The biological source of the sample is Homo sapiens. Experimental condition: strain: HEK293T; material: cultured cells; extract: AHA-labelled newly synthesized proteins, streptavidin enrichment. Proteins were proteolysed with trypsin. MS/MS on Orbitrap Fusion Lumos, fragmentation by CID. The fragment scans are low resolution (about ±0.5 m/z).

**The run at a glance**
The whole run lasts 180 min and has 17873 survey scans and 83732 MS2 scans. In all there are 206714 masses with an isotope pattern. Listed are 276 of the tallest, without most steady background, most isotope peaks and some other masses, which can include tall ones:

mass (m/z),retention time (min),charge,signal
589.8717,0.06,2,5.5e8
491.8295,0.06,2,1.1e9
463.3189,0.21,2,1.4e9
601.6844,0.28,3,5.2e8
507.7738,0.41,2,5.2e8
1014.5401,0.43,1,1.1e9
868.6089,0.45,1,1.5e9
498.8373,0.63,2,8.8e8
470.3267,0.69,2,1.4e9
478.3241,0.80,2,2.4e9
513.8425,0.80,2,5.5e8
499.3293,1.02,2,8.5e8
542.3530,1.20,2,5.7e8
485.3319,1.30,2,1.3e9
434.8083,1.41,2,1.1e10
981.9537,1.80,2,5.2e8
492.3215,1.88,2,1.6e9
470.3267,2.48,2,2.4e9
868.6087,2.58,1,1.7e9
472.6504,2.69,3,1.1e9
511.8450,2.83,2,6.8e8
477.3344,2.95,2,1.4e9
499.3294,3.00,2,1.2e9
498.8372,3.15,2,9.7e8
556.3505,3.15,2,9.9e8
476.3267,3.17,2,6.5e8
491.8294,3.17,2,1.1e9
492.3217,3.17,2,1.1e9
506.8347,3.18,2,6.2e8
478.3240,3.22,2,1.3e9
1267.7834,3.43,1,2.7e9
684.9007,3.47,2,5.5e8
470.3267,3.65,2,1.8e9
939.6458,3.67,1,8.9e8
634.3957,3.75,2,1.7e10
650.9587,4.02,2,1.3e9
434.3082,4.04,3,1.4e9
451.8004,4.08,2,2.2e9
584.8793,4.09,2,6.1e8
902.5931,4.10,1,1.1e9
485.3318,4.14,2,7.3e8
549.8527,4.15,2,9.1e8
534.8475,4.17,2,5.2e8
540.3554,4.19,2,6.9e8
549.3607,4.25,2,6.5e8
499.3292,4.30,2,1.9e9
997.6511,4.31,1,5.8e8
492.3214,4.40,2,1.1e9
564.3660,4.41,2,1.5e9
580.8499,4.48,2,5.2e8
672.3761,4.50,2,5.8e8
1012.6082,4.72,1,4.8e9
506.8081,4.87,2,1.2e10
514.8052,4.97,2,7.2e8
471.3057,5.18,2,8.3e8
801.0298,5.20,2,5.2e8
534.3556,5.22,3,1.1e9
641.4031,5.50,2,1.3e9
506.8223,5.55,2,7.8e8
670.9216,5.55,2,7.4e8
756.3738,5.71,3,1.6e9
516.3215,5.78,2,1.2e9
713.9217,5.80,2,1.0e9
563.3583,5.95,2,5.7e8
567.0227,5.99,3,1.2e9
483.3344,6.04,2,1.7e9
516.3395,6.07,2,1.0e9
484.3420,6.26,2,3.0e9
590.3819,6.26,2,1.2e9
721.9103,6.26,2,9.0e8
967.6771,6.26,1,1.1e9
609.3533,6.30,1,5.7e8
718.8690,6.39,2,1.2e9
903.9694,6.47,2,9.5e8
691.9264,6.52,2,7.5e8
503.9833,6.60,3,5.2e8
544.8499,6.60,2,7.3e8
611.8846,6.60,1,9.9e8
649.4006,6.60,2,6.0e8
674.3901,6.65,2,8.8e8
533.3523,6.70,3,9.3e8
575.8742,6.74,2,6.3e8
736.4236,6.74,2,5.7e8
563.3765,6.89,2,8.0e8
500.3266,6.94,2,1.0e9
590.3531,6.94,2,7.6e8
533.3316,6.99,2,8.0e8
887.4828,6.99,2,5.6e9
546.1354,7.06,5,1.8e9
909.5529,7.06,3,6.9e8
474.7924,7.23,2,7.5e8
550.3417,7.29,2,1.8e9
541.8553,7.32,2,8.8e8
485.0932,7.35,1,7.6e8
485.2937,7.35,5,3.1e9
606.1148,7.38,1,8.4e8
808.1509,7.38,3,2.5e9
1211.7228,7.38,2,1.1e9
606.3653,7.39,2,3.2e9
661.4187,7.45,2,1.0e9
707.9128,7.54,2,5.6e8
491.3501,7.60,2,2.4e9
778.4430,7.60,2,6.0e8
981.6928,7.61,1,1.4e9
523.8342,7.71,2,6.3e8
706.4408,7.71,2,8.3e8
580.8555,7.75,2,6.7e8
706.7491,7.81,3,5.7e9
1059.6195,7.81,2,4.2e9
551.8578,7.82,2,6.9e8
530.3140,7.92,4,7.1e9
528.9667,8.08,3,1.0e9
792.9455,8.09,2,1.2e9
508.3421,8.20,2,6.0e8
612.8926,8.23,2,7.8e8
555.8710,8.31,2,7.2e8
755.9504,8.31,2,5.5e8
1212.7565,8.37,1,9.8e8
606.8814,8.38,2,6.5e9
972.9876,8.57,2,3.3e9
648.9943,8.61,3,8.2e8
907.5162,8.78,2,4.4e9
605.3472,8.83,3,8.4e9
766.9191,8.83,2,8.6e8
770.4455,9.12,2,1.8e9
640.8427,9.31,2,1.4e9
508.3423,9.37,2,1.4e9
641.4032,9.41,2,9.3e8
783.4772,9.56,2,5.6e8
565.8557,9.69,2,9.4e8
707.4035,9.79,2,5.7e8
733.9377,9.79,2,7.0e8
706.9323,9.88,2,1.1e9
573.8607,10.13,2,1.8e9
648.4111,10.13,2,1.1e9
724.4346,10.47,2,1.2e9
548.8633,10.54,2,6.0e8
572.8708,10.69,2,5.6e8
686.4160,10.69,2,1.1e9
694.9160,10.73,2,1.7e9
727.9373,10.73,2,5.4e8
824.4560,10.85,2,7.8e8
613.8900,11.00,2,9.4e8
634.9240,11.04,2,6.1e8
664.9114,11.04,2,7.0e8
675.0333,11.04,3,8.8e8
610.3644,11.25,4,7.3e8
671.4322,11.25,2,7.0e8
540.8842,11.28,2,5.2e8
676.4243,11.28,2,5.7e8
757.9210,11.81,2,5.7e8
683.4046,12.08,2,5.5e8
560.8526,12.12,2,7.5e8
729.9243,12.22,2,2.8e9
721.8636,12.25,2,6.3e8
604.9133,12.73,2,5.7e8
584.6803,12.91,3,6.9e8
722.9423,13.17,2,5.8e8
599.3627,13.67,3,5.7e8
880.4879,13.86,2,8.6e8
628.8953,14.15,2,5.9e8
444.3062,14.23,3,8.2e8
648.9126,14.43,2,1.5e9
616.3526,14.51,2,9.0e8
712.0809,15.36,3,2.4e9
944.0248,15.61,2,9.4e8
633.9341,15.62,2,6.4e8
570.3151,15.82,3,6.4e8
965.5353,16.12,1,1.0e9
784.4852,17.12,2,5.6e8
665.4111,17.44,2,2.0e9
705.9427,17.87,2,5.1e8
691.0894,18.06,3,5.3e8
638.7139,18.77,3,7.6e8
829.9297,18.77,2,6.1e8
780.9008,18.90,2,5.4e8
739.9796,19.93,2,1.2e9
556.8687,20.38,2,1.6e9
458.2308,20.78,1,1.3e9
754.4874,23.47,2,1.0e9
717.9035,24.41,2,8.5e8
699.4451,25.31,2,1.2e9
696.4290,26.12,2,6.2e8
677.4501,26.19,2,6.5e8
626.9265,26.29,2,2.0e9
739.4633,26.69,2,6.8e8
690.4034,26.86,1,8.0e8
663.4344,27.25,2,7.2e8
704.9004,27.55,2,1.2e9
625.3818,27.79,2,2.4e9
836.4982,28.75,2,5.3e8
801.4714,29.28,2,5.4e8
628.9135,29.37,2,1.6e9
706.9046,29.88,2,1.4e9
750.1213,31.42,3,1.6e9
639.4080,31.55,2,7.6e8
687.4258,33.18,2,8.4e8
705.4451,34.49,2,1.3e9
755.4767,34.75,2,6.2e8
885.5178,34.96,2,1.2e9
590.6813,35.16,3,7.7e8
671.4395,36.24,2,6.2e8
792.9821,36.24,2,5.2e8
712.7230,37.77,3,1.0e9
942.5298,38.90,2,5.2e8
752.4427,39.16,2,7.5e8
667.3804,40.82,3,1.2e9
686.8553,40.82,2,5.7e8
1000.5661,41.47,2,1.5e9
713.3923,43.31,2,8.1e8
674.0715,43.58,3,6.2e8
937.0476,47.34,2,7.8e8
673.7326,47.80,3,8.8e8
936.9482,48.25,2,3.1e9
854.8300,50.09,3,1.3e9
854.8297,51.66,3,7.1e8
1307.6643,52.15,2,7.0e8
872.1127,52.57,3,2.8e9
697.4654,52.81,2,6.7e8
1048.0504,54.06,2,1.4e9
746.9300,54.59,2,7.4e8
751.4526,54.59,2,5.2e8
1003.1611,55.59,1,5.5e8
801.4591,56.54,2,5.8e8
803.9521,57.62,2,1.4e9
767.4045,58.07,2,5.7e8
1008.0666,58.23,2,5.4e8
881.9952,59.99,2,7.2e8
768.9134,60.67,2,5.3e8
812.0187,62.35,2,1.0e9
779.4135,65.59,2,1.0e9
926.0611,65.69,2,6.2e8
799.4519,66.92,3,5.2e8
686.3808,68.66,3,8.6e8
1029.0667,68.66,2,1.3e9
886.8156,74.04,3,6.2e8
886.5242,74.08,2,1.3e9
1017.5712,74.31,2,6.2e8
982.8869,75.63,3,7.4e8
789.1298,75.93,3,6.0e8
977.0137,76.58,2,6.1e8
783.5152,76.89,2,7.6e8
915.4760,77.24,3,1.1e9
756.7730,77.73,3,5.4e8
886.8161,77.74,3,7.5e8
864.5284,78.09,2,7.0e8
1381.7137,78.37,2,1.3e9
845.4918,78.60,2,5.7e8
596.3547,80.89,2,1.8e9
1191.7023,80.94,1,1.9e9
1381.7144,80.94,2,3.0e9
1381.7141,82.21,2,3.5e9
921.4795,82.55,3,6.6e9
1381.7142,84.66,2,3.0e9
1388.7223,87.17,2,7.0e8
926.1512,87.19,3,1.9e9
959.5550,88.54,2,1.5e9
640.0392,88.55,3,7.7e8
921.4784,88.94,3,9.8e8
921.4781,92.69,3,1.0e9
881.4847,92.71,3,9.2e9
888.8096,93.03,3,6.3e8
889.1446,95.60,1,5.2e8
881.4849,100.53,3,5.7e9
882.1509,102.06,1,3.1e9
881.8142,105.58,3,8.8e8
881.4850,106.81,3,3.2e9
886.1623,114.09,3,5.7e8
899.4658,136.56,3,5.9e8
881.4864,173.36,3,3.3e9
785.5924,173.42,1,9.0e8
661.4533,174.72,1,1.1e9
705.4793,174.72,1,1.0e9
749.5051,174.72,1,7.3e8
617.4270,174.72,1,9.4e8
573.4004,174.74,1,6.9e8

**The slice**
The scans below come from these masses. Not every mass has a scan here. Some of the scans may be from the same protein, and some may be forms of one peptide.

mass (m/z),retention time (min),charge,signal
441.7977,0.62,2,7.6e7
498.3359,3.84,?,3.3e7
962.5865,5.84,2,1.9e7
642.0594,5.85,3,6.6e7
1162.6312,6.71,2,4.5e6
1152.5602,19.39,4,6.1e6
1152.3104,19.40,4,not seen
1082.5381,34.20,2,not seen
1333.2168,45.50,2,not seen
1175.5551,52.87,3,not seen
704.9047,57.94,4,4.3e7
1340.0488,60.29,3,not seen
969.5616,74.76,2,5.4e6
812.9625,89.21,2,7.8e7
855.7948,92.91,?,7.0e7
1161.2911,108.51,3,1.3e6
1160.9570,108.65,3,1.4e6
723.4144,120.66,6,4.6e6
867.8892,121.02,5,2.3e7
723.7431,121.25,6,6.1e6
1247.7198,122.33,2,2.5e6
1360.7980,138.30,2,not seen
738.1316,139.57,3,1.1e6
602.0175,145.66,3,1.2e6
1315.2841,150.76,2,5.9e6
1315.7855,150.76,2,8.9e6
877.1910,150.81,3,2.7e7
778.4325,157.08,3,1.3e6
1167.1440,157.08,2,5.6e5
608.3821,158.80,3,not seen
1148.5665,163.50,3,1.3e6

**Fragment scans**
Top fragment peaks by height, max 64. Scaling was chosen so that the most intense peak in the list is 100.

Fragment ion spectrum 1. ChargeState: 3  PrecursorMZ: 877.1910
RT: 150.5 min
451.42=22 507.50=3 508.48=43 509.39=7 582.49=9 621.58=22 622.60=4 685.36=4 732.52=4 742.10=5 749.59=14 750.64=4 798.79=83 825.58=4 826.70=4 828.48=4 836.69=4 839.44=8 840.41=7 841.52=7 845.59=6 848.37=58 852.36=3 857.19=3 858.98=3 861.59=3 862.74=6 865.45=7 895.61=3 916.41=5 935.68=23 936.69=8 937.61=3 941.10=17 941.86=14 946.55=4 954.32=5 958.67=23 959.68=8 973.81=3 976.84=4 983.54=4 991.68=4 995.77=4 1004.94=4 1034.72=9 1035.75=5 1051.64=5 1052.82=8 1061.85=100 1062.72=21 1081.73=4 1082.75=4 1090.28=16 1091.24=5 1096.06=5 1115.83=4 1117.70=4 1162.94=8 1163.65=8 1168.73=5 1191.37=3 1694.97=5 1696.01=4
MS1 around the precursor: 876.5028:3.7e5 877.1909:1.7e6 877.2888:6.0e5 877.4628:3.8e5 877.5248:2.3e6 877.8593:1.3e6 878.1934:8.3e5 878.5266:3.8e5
Interpretation: [+304.2071]-VVNVELPIEANLVWQLGK[+304.2071]
ID confidence: 0.99
Protein: Heat shock protein 105 kDa (HSPH1, Q92598)
Interpreted peaks: 451.42 = y1, 508.48 = y2, 509.39 = y2 13C, 621.58 = y3, 622.60 = y3 13C, 732.52 = y4-NH3, 742.10 = b11++, 749.59 = y4, 750.64 = y4 13C, 798.79 = b12++, 836.69 = y12++, 845.59 = b5, 848.37 = b13++, 935.68 = y5, 936.69 = y5 13C, 941.10 = b14++, 958.67 = b6, 959.68 = b6 13C, 1034.72 = y6, 1035.75 = y6 13C, 1052.82 = b16-H2O++, 1061.85 = b16++, 1090.28 = b17++, 1168.73 = b8, 1694.97 = b13, 1696.01 = b13 13C

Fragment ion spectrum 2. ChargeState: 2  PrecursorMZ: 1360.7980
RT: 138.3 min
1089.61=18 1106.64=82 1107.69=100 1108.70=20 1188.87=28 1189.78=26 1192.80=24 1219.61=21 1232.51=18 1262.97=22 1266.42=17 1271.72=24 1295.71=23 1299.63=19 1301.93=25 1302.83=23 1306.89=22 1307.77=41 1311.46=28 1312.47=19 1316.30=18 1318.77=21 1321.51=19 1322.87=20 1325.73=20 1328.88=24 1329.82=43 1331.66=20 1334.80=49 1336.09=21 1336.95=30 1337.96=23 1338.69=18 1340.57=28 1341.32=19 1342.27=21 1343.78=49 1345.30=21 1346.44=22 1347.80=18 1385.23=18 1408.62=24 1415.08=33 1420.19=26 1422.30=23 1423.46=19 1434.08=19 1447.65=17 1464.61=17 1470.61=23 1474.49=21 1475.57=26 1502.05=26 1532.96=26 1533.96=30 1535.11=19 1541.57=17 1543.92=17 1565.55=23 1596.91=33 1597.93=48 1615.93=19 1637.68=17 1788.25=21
Interpretation: [+304.2071]-LWVGTGNGVIISIPLTETNK[+304.2071]
ID confidence: 0.90
Protein: C-Jun-amino-terminal kinase-interacting protein 4 (SPAG9, O60271)
Interpreted peaks: 1106.64 = y7, 1188.87 = b9, 1189.78 = b9 13C, 1301.93 = b10, 1302.83 = b10 13C, 1306.89 = y9, 1415.08 = b11, 1420.19 = y10, 1502.05 = b12, 1532.96 = y11, 1533.96 = y11 13C

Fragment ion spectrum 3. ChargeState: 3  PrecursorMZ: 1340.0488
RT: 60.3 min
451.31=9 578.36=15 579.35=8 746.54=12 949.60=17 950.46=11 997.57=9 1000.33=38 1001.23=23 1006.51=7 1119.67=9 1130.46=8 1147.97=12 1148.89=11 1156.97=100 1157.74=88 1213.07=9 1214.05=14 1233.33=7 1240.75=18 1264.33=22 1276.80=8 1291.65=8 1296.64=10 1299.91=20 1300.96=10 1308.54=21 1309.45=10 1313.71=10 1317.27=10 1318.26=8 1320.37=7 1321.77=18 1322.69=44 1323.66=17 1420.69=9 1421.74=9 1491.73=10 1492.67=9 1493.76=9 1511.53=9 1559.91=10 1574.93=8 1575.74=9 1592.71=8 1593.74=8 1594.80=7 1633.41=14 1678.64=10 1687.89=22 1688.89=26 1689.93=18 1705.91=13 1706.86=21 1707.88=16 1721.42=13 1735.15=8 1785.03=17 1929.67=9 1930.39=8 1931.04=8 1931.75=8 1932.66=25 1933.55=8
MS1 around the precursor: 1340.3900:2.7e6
Interpretation: unassigned

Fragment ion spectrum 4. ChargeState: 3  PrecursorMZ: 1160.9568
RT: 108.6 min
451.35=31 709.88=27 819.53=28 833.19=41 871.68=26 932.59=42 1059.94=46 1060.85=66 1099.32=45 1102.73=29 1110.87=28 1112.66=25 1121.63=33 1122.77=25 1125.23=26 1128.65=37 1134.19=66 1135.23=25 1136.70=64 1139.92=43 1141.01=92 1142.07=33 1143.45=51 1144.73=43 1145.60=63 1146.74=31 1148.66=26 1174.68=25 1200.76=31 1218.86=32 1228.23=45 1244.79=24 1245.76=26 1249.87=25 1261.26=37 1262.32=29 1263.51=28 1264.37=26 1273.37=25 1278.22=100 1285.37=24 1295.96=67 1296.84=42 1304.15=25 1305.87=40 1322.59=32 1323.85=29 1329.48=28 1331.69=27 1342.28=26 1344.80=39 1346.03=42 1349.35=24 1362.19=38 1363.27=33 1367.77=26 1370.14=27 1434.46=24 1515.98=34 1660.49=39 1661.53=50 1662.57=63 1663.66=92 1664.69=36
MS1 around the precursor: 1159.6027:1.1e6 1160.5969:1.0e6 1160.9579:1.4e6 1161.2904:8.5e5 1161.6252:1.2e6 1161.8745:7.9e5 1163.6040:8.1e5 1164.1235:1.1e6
Interpretation: [+304.2071]-SEVQAIIESTPELDMDK[+304.2071]DLSGYK[+304.2071]
ID confidence: 0.99
Protein: C-Jun-amino-terminal kinase-interacting protein 4 (SPAG9, O60271)
Interpreted peaks: 451.35 = y1, 709.88 = y7++, 819.53 = b5, 833.19 = y9++, 871.68 = y5, 932.59 = b6, 1059.94 = y13++, 1110.87 = y14++, 1174.68 = b8, 1218.86 = y16++, 1244.79 = b9-NH3, 1305.87 = b18++, 1331.69 = y18++, 1362.19 = b19++, 1434.46 = b21++, 1515.98 = b22++

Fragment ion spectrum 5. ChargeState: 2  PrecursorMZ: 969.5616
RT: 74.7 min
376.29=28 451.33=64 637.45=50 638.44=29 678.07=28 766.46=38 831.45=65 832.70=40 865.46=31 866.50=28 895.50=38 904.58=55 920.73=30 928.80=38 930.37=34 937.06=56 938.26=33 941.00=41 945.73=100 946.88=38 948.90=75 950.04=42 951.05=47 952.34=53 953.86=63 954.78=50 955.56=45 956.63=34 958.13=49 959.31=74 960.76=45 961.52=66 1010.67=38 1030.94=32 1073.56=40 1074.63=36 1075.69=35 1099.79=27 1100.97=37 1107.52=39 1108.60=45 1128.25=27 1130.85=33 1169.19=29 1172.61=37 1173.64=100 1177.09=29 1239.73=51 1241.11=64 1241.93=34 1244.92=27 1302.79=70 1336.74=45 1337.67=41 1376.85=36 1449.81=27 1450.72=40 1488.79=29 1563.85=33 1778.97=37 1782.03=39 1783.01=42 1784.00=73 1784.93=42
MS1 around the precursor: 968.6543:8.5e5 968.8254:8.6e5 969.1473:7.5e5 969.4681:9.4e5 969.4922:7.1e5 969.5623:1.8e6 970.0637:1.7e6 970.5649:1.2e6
Interpretation: [+304.2071]-ALINDELVEWK[+304.2071]
ID confidence: 0.99
Protein: Signal transducer and activator of transcription 1-alpha/beta (STAT1, P42224)
Interpreted peaks: 376.29 = b1, 451.33 = y1, 637.45 = y2, 766.46 = y3, 831.45 = b5, 865.46 = y4, 960.76 = prec-H2O++, 1073.56 = b7, 1107.52 = y6, 1172.61 = b8, 1336.74 = y8, 1337.67 = y8 13C, 1449.81 = y9

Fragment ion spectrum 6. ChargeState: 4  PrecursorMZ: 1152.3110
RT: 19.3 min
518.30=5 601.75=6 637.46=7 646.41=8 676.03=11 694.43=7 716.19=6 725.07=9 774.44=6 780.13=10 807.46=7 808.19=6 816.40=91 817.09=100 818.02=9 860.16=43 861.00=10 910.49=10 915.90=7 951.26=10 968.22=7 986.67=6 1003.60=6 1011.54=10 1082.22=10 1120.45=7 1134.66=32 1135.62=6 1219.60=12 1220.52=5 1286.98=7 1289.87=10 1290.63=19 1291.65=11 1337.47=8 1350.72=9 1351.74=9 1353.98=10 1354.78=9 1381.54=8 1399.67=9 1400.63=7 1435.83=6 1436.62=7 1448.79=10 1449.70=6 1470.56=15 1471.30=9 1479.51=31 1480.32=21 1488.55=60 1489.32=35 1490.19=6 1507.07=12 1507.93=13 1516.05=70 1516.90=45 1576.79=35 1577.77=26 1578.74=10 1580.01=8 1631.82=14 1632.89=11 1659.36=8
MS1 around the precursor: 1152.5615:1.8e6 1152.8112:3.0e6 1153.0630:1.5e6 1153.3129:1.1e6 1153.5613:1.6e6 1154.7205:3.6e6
Interpretation: [+304.2071]-NVQQDNSEAGTQPQVQTDAQQTSQSPPSPELTSEENK[+304.2071]
ID confidence: 0.90
Protein: Heat shock protein 105 kDa (HSPH1, Q92598)
Interpreted peaks: 518.30 = b2, 646.41 = b3, 676.03 = y9++, 694.43 = y3, 725.07 = b11++, 774.44 = b4, 816.40 = y12++, 860.16 = y13++, 910.49 = y5, 1003.60 = b6, 1011.54 = y6, 1082.22 = y17++, 1219.60 = b8, 1220.52 = b8 13C, 1289.87 = y21++, 1290.63 = b9, 1291.65 = b9 13C, 1350.72 = y9, 1351.74 = y9 13C, 1353.98 = y22++, 1435.83 = b24-H2O++, 1448.79 = b11, 1449.70 = b11 13C, 1479.51 = b25-H2O++, 1488.55 = b25++, 1516.05 = y25++, 1576.79 = b12, 1577.77 = b12 13C, 1580.01 = y26++, 1631.82 = y12, 1632.89 = y12 13C

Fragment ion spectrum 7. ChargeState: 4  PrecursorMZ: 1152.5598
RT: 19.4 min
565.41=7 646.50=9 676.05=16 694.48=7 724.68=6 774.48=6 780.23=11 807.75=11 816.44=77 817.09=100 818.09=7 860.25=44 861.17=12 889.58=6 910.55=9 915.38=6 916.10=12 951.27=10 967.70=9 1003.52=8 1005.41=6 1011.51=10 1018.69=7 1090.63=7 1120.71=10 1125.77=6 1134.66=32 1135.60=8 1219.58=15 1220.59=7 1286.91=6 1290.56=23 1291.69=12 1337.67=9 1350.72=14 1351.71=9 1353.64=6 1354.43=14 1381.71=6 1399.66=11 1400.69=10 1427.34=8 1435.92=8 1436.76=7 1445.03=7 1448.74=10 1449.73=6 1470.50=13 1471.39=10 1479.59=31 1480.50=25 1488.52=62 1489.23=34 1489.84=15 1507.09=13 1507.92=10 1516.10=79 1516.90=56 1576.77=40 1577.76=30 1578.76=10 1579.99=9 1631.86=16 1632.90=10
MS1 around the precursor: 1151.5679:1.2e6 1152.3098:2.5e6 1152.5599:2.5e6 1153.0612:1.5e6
Interpretation: [+304.2071]-NVQQDNSEAGTQ[+0.9840]PQVQTDAQQTSQSPPSPELTSEENK[+304.2071]
ID confidence: 0.25
Other possibilities: [+304.2071]-NVQQDNSEAGTQPQ[+0.9840]VQTDAQQTSQSPPSPELTSEENK[+304.2071] (prob. 0.20); [+304.2071]-NVQQDNSEAGTQPQVQTDAQQTSQSPPSPELTSEENK[+304.2071] selected as M+1 (prob. 0.15); [+304.2071]-NVQQDNSEAGTQPQVQ[+0.9840]TDAQQTSQSPPSPELTSEENK[+304.2071] (prob. 0.10)
Protein: Heat shock protein 105 kDa (HSPH1, Q92598), if the peptide is right
Interpreted peaks (first sequence): 565.41 = y2, 646.50 = b3, 676.05 = y9++, 694.48 = y3, 774.48 = b4, 816.44 = y12++, 860.25 = y13++, 889.58 = b5, 910.55 = y5, 967.70 = y15++, 1003.52 = b6, 1011.51 = y6, 1090.63 = b7, 1219.58 = b8, 1220.59 = b8 13C, 1290.56 = b9, 1291.69 = b9 13C, 1337.67 = b22++, 1350.72 = y9, 1351.71 = y9 13C, 1353.64 = y22++, 1448.74 = b11, 1449.73 = b11 13C, 1479.59 = b25-H2O++, 1488.52 = b25++, 1516.10 = y25++, 1576.77 = b27-H2O++, 1631.86 = y12, 1632.90 = y12 13C

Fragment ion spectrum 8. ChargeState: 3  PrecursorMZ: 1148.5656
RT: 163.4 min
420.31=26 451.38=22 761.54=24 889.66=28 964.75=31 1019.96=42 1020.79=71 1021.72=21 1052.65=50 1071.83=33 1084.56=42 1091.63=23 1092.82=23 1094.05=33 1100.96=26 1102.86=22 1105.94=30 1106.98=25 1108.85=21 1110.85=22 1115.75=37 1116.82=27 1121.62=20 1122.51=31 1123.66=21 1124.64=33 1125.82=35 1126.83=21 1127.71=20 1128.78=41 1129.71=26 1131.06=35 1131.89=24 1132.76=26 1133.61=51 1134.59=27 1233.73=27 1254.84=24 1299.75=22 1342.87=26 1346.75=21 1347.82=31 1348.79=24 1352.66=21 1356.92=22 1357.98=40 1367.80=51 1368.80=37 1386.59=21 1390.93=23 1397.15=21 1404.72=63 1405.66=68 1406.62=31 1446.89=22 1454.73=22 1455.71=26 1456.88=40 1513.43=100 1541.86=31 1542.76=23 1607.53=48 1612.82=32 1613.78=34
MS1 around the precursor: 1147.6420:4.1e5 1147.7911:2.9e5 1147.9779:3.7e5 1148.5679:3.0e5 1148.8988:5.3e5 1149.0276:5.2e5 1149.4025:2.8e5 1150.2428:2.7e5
Interpretation: [+304.2071]-NTESLFEELSSAGSGLIGDVDEGADLLGMGR
ID confidence: 0.90
Protein: C-Jun-amino-terminal kinase-interacting protein 4 (SPAG9, O60271)
Interpreted peaks: 420.31 = y4, 761.54 = y7, 889.66 = y9, 1020.79 = b17++, 1133.61 = y11, 1134.59 = y11 13C, 1254.84 = b8, 1347.82 = y13, 1348.79 = y13 13C, 1367.80 = b9, 1368.80 = b9 13C, 1390.93 = b25-H2O++, 1404.72 = y14, 1405.66 = y14 13C, 1454.73 = b10, 1513.43 = y30++, 1541.86 = b11, 1542.76 = b11 13C, 1612.82 = b12, 1613.78 = b12 13C

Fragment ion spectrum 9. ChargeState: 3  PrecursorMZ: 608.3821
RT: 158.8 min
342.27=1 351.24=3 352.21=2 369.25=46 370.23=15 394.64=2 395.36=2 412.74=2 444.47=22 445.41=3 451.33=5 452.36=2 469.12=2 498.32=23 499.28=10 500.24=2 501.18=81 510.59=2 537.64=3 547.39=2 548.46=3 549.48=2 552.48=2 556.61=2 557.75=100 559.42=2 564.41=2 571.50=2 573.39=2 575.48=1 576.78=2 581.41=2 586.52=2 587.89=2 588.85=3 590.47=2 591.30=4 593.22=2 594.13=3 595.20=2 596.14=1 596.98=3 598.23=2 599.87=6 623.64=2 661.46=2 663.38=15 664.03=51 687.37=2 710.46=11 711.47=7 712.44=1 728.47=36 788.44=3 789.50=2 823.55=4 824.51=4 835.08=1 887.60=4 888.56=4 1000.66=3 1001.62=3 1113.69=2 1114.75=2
Interpretation: [+304.2071]-LLEQVLLVLEPPR
ID confidence: 0.99
Protein: Nucleolar protein 9 (NOP9, Q86U38)
Interpreted peaks: 351.24 = y3-H2O, 369.25 = y3, 370.23 = y3 13C, 444.47 = b5++, 498.32 = y4, 499.28 = y4 13C, 501.18 = b6++, 548.46 = b7-H2O++, 557.75 = b7++, 573.39 = y10-H2O++, 663.38 = b9++, 710.46 = y6, 788.44 = b4, 823.55 = y7, 887.60 = b5, 1000.66 = b6, 1113.69 = b7

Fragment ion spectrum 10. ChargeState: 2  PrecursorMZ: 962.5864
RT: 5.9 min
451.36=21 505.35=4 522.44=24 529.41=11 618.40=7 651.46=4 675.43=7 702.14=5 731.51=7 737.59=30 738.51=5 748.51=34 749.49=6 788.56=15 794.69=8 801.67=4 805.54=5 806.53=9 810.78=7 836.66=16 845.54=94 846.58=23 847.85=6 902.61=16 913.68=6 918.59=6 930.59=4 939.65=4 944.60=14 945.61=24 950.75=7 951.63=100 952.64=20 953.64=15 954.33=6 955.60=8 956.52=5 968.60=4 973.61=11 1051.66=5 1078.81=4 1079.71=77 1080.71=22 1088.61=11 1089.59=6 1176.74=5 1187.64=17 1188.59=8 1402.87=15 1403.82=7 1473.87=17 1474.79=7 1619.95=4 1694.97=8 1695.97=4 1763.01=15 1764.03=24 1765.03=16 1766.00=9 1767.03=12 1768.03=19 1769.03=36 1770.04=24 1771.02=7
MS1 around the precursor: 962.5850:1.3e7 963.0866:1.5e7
Interpretation: [+304.2071]-K[+304.2071]VDQPPEAK[+304.2071]
ID confidence: 0.99
Protein: Heat shock protein 105 kDa (HSPH1, Q92598)
Interpreted peaks: 451.36 = y1, 505.35 = y2-NH3, 522.44 = y2, 651.46 = y3, 731.51 = y4-NH3, 737.59 = b1, 738.51 = b1 13C, 748.51 = y4, 749.49 = y4 13C, 836.66 = b2, 845.54 = y5, 846.58 = y5 13C, 951.63 = b3, 952.64 = b3 13C, 955.60 = y6-H2O, 973.61 = y6, 1051.66 = a4, 1079.71 = b4, 1080.71 = b4 13C, 1088.61 = y7, 1089.59 = y7 13C, 1176.74 = b5, 1187.64 = y8, 1188.59 = y8 13C, 1402.87 = b7, 1403.82 = b7 13C, 1473.87 = b8, 1474.79 = b8 13C

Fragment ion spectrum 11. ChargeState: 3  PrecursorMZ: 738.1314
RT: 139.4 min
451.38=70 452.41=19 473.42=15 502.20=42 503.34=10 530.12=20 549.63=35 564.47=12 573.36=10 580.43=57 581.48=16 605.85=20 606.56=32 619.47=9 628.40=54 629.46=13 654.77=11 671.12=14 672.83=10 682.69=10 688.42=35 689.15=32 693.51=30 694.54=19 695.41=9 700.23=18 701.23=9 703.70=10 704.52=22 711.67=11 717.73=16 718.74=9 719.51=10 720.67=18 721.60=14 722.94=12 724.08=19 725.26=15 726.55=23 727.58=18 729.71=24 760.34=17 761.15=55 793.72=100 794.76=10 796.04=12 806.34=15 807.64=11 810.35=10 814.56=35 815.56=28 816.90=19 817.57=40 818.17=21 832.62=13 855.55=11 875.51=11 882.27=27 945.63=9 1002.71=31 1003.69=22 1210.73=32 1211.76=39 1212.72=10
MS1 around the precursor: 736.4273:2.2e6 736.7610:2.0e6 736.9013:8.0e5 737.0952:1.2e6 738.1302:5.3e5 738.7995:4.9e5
Interpretation: [+304.2071]-VVPTLPEGLPVLLEK[+304.2071]
ID confidence: 0.99
Protein: Ubinuclein-2 (UBN2, Q6ZU65)
Interpreted peaks: 451.38 = y1, 452.41 = y1 13C, 549.63 = b8++, 580.43 = y2, 581.48 = y2 13C, 605.85 = b9++, 693.51 = y3, 700.23 = y10++, 814.56 = b5, 855.55 = y13++, 1002.71 = y6, 1003.69 = y6 13C, 1210.73 = b9

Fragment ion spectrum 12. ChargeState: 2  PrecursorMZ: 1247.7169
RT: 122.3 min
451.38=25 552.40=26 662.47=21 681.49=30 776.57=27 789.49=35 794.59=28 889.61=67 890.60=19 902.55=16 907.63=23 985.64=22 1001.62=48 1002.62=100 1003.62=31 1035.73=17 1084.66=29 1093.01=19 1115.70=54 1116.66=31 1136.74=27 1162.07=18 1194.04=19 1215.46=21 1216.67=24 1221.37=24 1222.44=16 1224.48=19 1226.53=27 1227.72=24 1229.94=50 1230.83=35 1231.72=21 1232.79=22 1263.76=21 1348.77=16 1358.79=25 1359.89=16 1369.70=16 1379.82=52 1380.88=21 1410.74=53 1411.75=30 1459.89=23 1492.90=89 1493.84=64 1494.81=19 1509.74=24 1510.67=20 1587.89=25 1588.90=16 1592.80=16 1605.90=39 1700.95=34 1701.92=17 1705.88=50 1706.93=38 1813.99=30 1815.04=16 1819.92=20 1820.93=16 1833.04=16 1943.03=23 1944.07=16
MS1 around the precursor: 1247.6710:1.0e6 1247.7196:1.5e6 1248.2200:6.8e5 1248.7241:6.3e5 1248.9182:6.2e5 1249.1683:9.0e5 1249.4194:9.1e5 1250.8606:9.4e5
Interpretation: [+304.2071]-EVENLILENTQLLETK[+304.2071]
ID confidence: 0.99
Protein: C-Jun-amino-terminal kinase-interacting protein 4 (SPAG9, O60271)
Interpreted peaks: 451.38 = y1, 552.40 = y2, 662.47 = b3, 681.49 = y3, 776.57 = y4-H2O or b4, 794.59 = y4, 889.61 = b5, 907.63 = y5, 985.64 = b6-NH3, 1002.62 = b6, 1003.62 = b6 13C, 1035.73 = y6, 1115.70 = b7, 1116.66 = b7 13C, 1136.74 = y7, 1232.79 = y8-H2O, 1358.79 = b9, 1359.89 = b9 13C, 1379.82 = y9, 1380.88 = y9 13C, 1459.89 = b10, 1492.90 = y10, 1493.84 = y10 13C, 1587.89 = b11, 1588.90 = b11 13C, 1605.90 = y11, 1700.95 = b12, 1701.92 = b12 13C, 1813.99 = b13, 1815.04 = b13 13C, 1833.04 = y13, 1943.03 = b14, 1944.07 = b14 13C

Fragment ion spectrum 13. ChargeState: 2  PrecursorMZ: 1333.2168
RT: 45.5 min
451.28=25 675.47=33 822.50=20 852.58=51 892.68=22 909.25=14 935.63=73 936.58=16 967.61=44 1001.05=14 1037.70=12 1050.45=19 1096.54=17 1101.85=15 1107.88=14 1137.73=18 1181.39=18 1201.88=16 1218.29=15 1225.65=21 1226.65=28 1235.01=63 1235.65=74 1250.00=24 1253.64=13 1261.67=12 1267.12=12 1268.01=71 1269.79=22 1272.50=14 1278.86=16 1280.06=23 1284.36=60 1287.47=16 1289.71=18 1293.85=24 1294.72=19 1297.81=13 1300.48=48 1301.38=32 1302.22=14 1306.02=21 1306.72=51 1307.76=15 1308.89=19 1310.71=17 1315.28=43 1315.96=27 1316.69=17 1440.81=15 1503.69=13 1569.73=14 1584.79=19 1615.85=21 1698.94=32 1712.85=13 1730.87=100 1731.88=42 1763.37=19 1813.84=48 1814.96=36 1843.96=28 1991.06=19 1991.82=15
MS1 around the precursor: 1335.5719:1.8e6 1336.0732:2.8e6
Interpretation: [+304.2071]-K[+304.2071]DDEENYLDLFSHK[+304.2071]
ID confidence: 0.99
Protein: KH domain-containing, RNA-binding, signal transduction-associated protein 1 (KHDRBS1, Q07666)
Interpreted peaks: 451.28 = y1, 675.47 = y3, 822.50 = y4, 852.58 = b2, 935.63 = y5, 936.58 = y5 13C, 967.61 = b3, 1096.54 = b4, 1225.65 = b5, 1440.81 = y9, 1569.73 = y10, 1615.85 = b8, 1698.94 = y11, 1712.85 = b9-H2O, 1730.87 = b9, 1731.88 = b9 13C, 1813.84 = y12, 1814.96 = y12 13C, 1843.96 = b10, 1991.06 = b11

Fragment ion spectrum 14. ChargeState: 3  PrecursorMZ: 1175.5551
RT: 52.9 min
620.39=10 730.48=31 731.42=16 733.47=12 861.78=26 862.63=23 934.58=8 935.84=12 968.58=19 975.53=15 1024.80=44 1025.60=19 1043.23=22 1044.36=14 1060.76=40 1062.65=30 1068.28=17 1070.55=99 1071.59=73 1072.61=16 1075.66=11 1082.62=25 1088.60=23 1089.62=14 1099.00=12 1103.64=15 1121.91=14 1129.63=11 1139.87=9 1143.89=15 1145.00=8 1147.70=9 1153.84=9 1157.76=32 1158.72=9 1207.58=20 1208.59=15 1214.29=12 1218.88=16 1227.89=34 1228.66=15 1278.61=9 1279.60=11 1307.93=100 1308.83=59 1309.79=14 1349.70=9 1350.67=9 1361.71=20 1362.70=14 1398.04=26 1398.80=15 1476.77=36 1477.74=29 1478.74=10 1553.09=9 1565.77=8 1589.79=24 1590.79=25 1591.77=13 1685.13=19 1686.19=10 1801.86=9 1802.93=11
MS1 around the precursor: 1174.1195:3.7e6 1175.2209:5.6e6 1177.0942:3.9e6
Interpretation: [+304.2071]-DEALQNISADDLPDSASQ[+0.9840]AAHPQDSAFSYR
ID confidence: 0.60
Other possibilities: [+304.2071]-DEALQNISADDLPDSASQAAHPQ[+0.9840]DSAFSYR (prob. 0.30)
The doubt is over which residue is modified.
Protein: GTPase-activating protein and VPS9 domain-containing protein 1 (GAPVD1, Q14C86)
Interpreted peaks (first sequence): 620.39 = b3, 730.48 = y6, 731.42 = y6 13C, 733.47 = b4, 968.58 = y18++, 975.53 = b6, 1024.80 = y19++, 1070.55 = y9, 1071.59 = y9 13C, 1082.62 = y20++, 1088.60 = b7 or b18++, 1147.70 = a8, 1207.58 = y10, 1208.59 = y10 13C, 1227.89 = b21++, 1278.61 = y11, 1349.70 = y12, 1350.67 = y12 13C, 1361.71 = b10, 1362.70 = b10 13C, 1398.04 = b24++, 1476.77 = b11, 1477.74 = b11 13C, 1478.74 = y13, 1565.77 = y14, 1589.79 = b12, 1590.79 = b12 13C, 1801.86 = b14, 1802.93 = b14 13C

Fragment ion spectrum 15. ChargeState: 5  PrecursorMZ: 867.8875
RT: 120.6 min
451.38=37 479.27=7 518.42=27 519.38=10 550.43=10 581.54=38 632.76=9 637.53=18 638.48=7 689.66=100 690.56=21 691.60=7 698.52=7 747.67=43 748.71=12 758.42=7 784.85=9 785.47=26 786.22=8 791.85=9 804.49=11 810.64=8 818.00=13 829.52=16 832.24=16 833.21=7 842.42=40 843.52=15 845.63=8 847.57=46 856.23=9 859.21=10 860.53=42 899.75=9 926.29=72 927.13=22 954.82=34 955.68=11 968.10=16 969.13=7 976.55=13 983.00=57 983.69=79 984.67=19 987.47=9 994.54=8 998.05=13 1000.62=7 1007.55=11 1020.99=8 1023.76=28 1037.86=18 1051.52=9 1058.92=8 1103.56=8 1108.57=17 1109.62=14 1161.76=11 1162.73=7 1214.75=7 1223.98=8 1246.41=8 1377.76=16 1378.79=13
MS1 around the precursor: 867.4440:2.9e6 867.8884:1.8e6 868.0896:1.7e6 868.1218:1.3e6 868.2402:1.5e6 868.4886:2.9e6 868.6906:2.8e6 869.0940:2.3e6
Interpretation: [+304.2071]-ASPATQPPPLLPPSATGPDATVGGPAPTPLLPPSATASVK[+304.2071]
ID confidence: 0.90
Protein: KH domain-containing, RNA-binding, signal transduction-associated protein 1 (KHDRBS1, Q07666)
Interpreted peaks: 451.38 = y1, 479.27 = b7++, 550.43 = y2, 581.54 = y9++, 637.53 = y3, 638.48 = y3 13C, 689.66 = b11++, 842.42 = b6-H2O or y14++, 860.53 = b6, 926.29 = y16++, 954.82 = y17++, 983.00 = y18++, 1161.76 = y9, 1162.73 = y9 13C, 1214.75 = b23++, 1377.76 = b11, 1378.79 = b11 13C

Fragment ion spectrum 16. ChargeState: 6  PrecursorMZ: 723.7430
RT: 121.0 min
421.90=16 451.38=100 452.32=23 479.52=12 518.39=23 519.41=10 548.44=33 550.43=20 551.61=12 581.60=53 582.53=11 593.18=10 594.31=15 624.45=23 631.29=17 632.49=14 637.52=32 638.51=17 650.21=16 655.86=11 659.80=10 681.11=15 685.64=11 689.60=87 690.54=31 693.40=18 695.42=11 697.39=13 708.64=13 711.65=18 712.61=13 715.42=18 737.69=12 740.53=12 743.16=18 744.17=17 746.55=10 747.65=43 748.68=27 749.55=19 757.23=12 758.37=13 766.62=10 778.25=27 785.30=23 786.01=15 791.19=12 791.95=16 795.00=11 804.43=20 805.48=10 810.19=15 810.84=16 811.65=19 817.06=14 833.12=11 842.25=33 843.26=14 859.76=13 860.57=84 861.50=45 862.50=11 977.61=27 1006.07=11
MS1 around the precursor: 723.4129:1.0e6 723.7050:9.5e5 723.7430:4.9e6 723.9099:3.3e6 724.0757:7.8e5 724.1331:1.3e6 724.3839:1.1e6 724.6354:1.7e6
Interpretation: [+304.2071]-ASPATQPPPLLPPSATGPDATVGGPAPTPLLPPSATASVK[+304.2071] selected as M+2
ID confidence: 0.60
Protein: KH domain-containing, RNA-binding, signal transduction-associated protein 1 (KHDRBS1, Q07666), if the peptide is right
Interpreted peaks: 451.38 = y1, 452.32 = y1 13C, 550.43 = y2, 581.60 = y9++, 631.29 = b4, 637.52 = y3, 638.51 = y3 13C, 708.64 = y4, 842.25 = y14++, 860.57 = b6, 861.50 = b6 13C

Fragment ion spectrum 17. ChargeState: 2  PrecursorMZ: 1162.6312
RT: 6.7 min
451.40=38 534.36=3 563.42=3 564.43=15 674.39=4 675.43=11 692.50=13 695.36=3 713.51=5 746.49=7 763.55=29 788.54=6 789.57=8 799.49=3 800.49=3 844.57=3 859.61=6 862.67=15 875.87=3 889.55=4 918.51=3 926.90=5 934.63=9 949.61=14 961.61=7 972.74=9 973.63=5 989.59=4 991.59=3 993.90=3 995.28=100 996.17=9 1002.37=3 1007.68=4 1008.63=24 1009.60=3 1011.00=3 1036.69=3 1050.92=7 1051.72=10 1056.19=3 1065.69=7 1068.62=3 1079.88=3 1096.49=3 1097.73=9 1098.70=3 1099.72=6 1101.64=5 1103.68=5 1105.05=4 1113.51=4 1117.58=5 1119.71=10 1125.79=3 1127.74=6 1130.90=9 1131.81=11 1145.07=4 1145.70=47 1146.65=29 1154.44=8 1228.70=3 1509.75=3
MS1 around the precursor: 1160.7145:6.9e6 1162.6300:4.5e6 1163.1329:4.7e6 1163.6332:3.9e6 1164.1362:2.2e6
Interpretation: [+304.2071]-NQQITHANNTVSNFK[+304.2071]
ID confidence: 0.99
Protein: Heat shock protein 105 kDa (HSPH1, Q92598)
Interpreted peaks: 451.40 = y1, 675.43 = b3, 763.55 = b11++, 788.54 = b4, 799.49 = y4, 889.55 = b5, 1008.63 = b6-H2O, 1097.73 = b7, 1098.70 = b7 13C

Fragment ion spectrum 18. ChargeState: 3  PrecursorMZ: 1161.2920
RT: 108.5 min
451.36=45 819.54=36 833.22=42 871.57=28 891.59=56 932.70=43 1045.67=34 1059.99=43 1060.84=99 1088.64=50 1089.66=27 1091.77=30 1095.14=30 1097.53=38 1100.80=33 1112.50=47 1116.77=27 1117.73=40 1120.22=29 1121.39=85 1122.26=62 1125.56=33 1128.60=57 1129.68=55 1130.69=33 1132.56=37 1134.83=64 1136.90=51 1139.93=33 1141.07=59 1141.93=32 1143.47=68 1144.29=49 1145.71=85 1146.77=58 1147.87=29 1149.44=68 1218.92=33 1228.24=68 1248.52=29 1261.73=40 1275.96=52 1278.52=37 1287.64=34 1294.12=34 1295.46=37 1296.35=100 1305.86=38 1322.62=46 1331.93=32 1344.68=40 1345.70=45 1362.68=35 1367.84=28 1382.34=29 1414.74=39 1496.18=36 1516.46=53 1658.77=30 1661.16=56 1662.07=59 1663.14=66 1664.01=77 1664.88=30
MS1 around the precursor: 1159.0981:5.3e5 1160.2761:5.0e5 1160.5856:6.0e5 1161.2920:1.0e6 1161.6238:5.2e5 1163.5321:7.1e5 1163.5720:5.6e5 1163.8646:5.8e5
Interpretation: [+304.2071]-SEVQAIIESTPELDMDK[+304.2071]DLSGYK[+304.2071] selected as M+1
ID confidence: 0.85
Protein: C-Jun-amino-terminal kinase-interacting protein 4 (SPAG9, O60271)
Interpreted peaks: 451.36 = y1, 819.54 = b5, 871.57 = y5, 932.70 = b6, 1045.67 = b7, 1059.99 = y13++, 1218.92 = y16++, 1248.52 = b17++, 1261.73 = b9, 1305.86 = b18++, 1331.93 = y18++, 1362.68 = b10 or b19++

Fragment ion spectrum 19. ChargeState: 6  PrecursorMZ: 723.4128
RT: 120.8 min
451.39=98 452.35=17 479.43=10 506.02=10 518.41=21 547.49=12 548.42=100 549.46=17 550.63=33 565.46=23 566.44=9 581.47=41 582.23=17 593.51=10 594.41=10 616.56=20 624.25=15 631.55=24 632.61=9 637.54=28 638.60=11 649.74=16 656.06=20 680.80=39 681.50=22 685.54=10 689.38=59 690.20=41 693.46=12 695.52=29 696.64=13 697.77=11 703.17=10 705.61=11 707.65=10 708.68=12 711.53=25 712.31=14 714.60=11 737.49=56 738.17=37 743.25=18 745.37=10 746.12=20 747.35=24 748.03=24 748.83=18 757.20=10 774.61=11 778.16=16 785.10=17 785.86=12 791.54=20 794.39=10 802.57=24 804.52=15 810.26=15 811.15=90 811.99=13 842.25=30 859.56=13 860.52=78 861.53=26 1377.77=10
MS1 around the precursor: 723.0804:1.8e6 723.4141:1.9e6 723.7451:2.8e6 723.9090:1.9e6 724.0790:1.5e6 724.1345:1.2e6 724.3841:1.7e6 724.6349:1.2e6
The same neutral mass as scan 15, at another charge and at about the same time. The peaks in common include scan 15's b6, b11, y1, y2, y3 and y9++.
Interpretation: [+304.2071]-ASPATQPPPLLPPSATGPDATVGGPAPTPLLPPSATASVK[+304.2071]
ID confidence: 0.90
Protein: KH domain-containing, RNA-binding, signal transduction-associated protein 1 (KHDRBS1, Q07666)
Interpreted peaks: 451.39 = y1, 452.35 = y1 13C, 550.63 = y2, 581.47 = y9++, 631.55 = b4, 632.61 = b4 13C, 637.54 = y3, 638.60 = y3 13C, 708.68 = y4, 714.60 = b5-H2O, 738.17 = b12++, 743.25 = y12++, 842.25 = y14++, 860.52 = b6, 861.53 = b6 13C, 1377.77 = b11

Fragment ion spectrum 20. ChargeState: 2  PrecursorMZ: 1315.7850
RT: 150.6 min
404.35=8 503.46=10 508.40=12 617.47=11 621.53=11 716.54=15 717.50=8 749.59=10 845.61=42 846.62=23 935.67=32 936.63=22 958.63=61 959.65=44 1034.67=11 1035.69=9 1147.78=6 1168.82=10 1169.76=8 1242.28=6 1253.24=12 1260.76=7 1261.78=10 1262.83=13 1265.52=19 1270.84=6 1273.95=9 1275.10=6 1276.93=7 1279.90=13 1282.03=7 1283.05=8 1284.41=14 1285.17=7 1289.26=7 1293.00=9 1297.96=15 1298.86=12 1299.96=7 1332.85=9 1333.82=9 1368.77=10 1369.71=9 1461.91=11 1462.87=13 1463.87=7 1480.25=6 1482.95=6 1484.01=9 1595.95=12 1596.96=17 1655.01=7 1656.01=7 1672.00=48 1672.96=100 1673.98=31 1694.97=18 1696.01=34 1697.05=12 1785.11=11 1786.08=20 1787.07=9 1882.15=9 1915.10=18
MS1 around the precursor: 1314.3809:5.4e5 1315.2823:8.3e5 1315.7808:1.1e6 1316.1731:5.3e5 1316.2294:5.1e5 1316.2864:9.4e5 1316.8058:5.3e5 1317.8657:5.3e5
Compared with scan 1, the neutral mass is about 1.00 Da heavier. Shared peaks include scan 1's b5, b6, b8, y2, y3, y4, y5 and y6.
Interpretation: [+304.2071]-VVNVELPIEAN[+0.9840]LVWQLGK[+304.2071]
ID confidence: 0.60
Other possibilities: [+304.2071]-VVNVELPIEANLVWQLGK[+304.2071] selected as M+1 (prob. 0.30)
Deamidation and a 13C precursor both add about 1 Da.
Protein: Heat shock protein 105 kDa (HSPH1, Q92598)
Interpreted peaks (first sequence): 404.35 = b1, 503.46 = b2, 508.40 = y2, 617.47 = b3, 621.53 = y3, 716.54 = b4, 717.50 = b4 13C, 749.59 = y4, 845.61 = b5, 846.62 = b5 13C, 935.67 = y5, 936.63 = y5 13C, 958.63 = b6, 959.65 = b6 13C, 1034.67 = y6, 1035.69 = y6 13C, 1147.78 = y7, 1168.82 = b8, 1169.76 = b8 13C, 1262.83 = y8, 1279.90 = b9-H2O, 1297.96 = b9, 1298.86 = b9 13C, 1333.82 = y9, 1368.77 = b10, 1369.71 = b10 13C, 1462.87 = y10, 1463.87 = y10 13C, 1484.01 = b11, 1596.96 = b12, 1655.01 = y12-H2O, 1672.96 = y12, 1673.98 = y12 13C, 1696.01 = b13, 1697.05 = b13 13C, 1786.08 = y13, 1787.07 = y13 13C, 1882.15 = b14, 1915.10 = y14

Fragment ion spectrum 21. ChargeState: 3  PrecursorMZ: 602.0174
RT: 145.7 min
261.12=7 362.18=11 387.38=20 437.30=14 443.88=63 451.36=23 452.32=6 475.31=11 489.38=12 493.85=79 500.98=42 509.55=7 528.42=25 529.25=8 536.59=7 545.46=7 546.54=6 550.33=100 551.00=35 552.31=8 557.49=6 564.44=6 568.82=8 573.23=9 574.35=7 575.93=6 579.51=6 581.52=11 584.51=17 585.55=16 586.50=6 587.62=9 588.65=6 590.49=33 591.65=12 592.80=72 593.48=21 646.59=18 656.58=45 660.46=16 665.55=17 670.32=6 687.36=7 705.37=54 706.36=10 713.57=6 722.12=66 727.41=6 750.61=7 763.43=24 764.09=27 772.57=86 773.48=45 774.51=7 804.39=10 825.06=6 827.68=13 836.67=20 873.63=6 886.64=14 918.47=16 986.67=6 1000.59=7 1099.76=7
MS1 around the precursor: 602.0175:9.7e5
Interpretation: [+304.2071]-IIELLNVTELTQN
ID confidence: 0.90
Protein: Signal transducer and activator of transcription 1-alpha/beta (STAT1, P42224)
Interpreted peaks: 261.12 = y2, 362.18 = y3, 475.31 = y4, 500.98 = b6++, 550.33 = b7++, 656.58 = b9-H2O++, 660.46 = b3, 665.55 = b9++, 687.36 = y6-H2O, 705.37 = y6, 706.36 = y6 13C, 722.12 = b10++, 763.43 = b11-H2O++, 772.57 = b11++, 804.39 = y7, 827.68 = b12-H2O++, 836.67 = b12++, 886.64 = b5, 918.47 = y8, 1000.59 = b6, 1099.76 = b7

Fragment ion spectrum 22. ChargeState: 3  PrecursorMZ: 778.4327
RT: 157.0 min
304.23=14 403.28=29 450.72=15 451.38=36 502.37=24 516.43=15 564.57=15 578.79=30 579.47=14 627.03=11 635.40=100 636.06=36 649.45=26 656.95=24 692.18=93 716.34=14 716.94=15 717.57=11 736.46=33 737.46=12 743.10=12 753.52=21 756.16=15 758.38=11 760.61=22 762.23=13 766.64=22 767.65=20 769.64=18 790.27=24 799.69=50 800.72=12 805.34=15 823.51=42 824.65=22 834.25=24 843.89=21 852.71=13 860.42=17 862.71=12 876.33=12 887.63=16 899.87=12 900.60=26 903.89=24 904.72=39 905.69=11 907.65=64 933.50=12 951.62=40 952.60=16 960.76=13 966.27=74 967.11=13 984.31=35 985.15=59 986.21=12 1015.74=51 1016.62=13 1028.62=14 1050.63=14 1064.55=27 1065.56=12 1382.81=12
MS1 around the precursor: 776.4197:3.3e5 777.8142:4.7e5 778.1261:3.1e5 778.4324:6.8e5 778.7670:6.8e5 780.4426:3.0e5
Interpretation: [+304.2071]-TFSLFQQLIQSSFVVER
ID confidence: 0.99
Protein: Signal transducer and activator of transcription 1-alpha/beta (STAT1, P42224)
Interpreted peaks: 304.23 = y2, 403.28 = y3, 502.37 = y4, 635.40 = b8++, 649.45 = y5, 692.18 = b9++, 736.46 = y6, 737.46 = y6 13C, 753.52 = b4, 756.16 = b10++, 799.69 = b11++, 823.51 = y7, 824.65 = y7 13C, 834.25 = b12-H2O++, 900.60 = b5, 907.65 = b13-H2O++, 933.50 = y8-H2O, 951.62 = y8, 952.60 = y8 13C, 966.27 = b14++, 1015.74 = b15++, 1028.62 = b6, 1064.55 = y9, 1065.56 = y9 13C, 1382.81 = b9

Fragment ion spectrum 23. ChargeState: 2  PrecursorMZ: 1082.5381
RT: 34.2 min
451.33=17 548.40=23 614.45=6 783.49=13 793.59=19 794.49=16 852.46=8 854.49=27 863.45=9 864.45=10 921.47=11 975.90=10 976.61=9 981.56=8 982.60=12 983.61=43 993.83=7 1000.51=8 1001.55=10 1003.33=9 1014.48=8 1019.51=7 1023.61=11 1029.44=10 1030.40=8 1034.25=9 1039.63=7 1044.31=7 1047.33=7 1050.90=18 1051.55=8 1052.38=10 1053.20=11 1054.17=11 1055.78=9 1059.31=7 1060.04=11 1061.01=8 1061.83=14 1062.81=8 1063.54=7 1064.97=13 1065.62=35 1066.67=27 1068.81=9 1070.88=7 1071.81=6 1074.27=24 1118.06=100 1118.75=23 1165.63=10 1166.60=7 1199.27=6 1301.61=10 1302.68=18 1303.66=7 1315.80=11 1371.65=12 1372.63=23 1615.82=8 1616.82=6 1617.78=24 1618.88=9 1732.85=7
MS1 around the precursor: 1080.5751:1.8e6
Interpretation: [+304.2071]-QDWEHAANDVSFATIR
ID confidence: 0.90
Protein: Signal transducer and activator of transcription 1-alpha/beta (STAT1, P42224)
Interpreted peaks: 548.40 = b2, 793.59 = y7, 863.45 = b4, 982.60 = b5-H2O, 983.61 = b5-NH3, 1000.51 = b5, 1301.61 = y12, 1371.65 = b9

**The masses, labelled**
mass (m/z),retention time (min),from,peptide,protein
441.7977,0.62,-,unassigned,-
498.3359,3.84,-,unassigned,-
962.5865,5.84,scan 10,[+304.2071]-K[+304.2071]VDQPPEAK[+304.2071],HSPH1
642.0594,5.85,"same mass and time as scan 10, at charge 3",[+304.2071]-K[+304.2071]VDQPPEAK[+304.2071],HSPH1
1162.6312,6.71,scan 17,[+304.2071]-NQQITHANNTVSNFK[+304.2071],HSPH1
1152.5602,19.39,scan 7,[+304.2071]-NVQQDNSEAGTQ[+0.9840]PQVQTDAQQTSQSPPSPELTSEENK[+304.2071] (only a guess),"HSPH1, if the peptide is right"
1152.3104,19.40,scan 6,[+304.2071]-NVQQDNSEAGTQPQVQTDAQQTSQSPPSPELTSEENK[+304.2071],HSPH1
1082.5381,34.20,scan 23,[+304.2071]-QDWEHAANDVSFATIR,STAT1
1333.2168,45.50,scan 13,[+304.2071]-K[+304.2071]DDEENYLDLFSHK[+304.2071],KHDRBS1
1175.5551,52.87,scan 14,[+304.2071]-DEALQNISADDLPDSASQ[+0.9840]AAHPQDSAFSYR (site uncertain),GAPVD1
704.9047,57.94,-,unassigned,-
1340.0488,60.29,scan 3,unassigned,-
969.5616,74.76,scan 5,[+304.2071]-ALINDELVEWK[+304.2071],STAT1
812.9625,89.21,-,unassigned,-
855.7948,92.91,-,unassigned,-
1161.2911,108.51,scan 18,[+304.2071]-SEVQAIIESTPELDMDK[+304.2071]DLSGYK[+304.2071] selected as M+1,SPAG9
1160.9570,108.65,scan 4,[+304.2071]-SEVQAIIESTPELDMDK[+304.2071]DLSGYK[+304.2071],SPAG9
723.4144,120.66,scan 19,[+304.2071]-ASPATQPPPLLPPSATGPDATVGGPAPTPLLPPSATASVK[+304.2071],KHDRBS1
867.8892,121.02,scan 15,[+304.2071]-ASPATQPPPLLPPSATGPDATVGGPAPTPLLPPSATASVK[+304.2071],KHDRBS1
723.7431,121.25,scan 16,[+304.2071]-ASPATQPPPLLPPSATGPDATVGGPAPTPLLPPSATASVK[+304.2071] selected as M+2 (uncertain),"KHDRBS1, if the peptide is right"
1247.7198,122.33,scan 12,[+304.2071]-EVENLILENTQLLETK[+304.2071],SPAG9
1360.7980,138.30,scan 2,[+304.2071]-LWVGTGNGVIISIPLTETNK[+304.2071],SPAG9
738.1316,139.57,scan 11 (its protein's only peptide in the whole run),[+304.2071]-VVPTLPEGLPVLLEK[+304.2071],UBN2 (rests on one peptide)
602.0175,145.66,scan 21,[+304.2071]-IIELLNVTELTQN,STAT1
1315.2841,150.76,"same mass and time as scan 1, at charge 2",[+304.2071]-VVNVELPIEANLVWQLGK[+304.2071],HSPH1
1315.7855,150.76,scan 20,[+304.2071]-VVNVELPIEAN[+0.9840]LVWQLGK[+304.2071] (uncertain),HSPH1
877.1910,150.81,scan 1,[+304.2071]-VVNVELPIEANLVWQLGK[+304.2071],HSPH1
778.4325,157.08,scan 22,[+304.2071]-TFSLFQQLIQSSFVVER,STAT1
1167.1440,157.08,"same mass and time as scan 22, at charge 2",[+304.2071]-TFSLFQQLIQSSFVVER,STAT1
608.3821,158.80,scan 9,[+304.2071]-LLEQVLLVLEPPR,NOP9
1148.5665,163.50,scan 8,[+304.2071]-NTESLFEELSSAGSGLIGDVDEGADLLGMGR,SPAG9

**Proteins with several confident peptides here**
- Scans 1, 6, 10, 17 and 20: 4 peptides of Heat shock protein 105 kDa (HSPH1, Q92598). These scans cover residues 54-68, 530-566, 577-585 and 591-608 of its 858 residues. Scan 7 may belong here too.
- Scans 2, 4, 8, 12 and 18: 4 peptides of C-Jun-amino-terminal kinase-interacting protein 4 (SPAG9, O60271). These scans cover residues 339-361, 378-424 and 1158-1177 of its 1321 residues.
- Scans 5, 21, 22 and 23: 4 peptides of Signal transducer and activator of transcription 1-alpha/beta (STAT1, P42224). These scans cover residues 41-56, 217-240 and 305-321 of its 750 residues.
- Scans 13, 15 and 19: 2 peptides of KH domain-containing, RNA-binding, signal transduction-associated protein 1 (KHDRBS1, Q07666). These scans cover residues 57-96 and 139-152 of its 443 residues. Scan 16 may belong here too.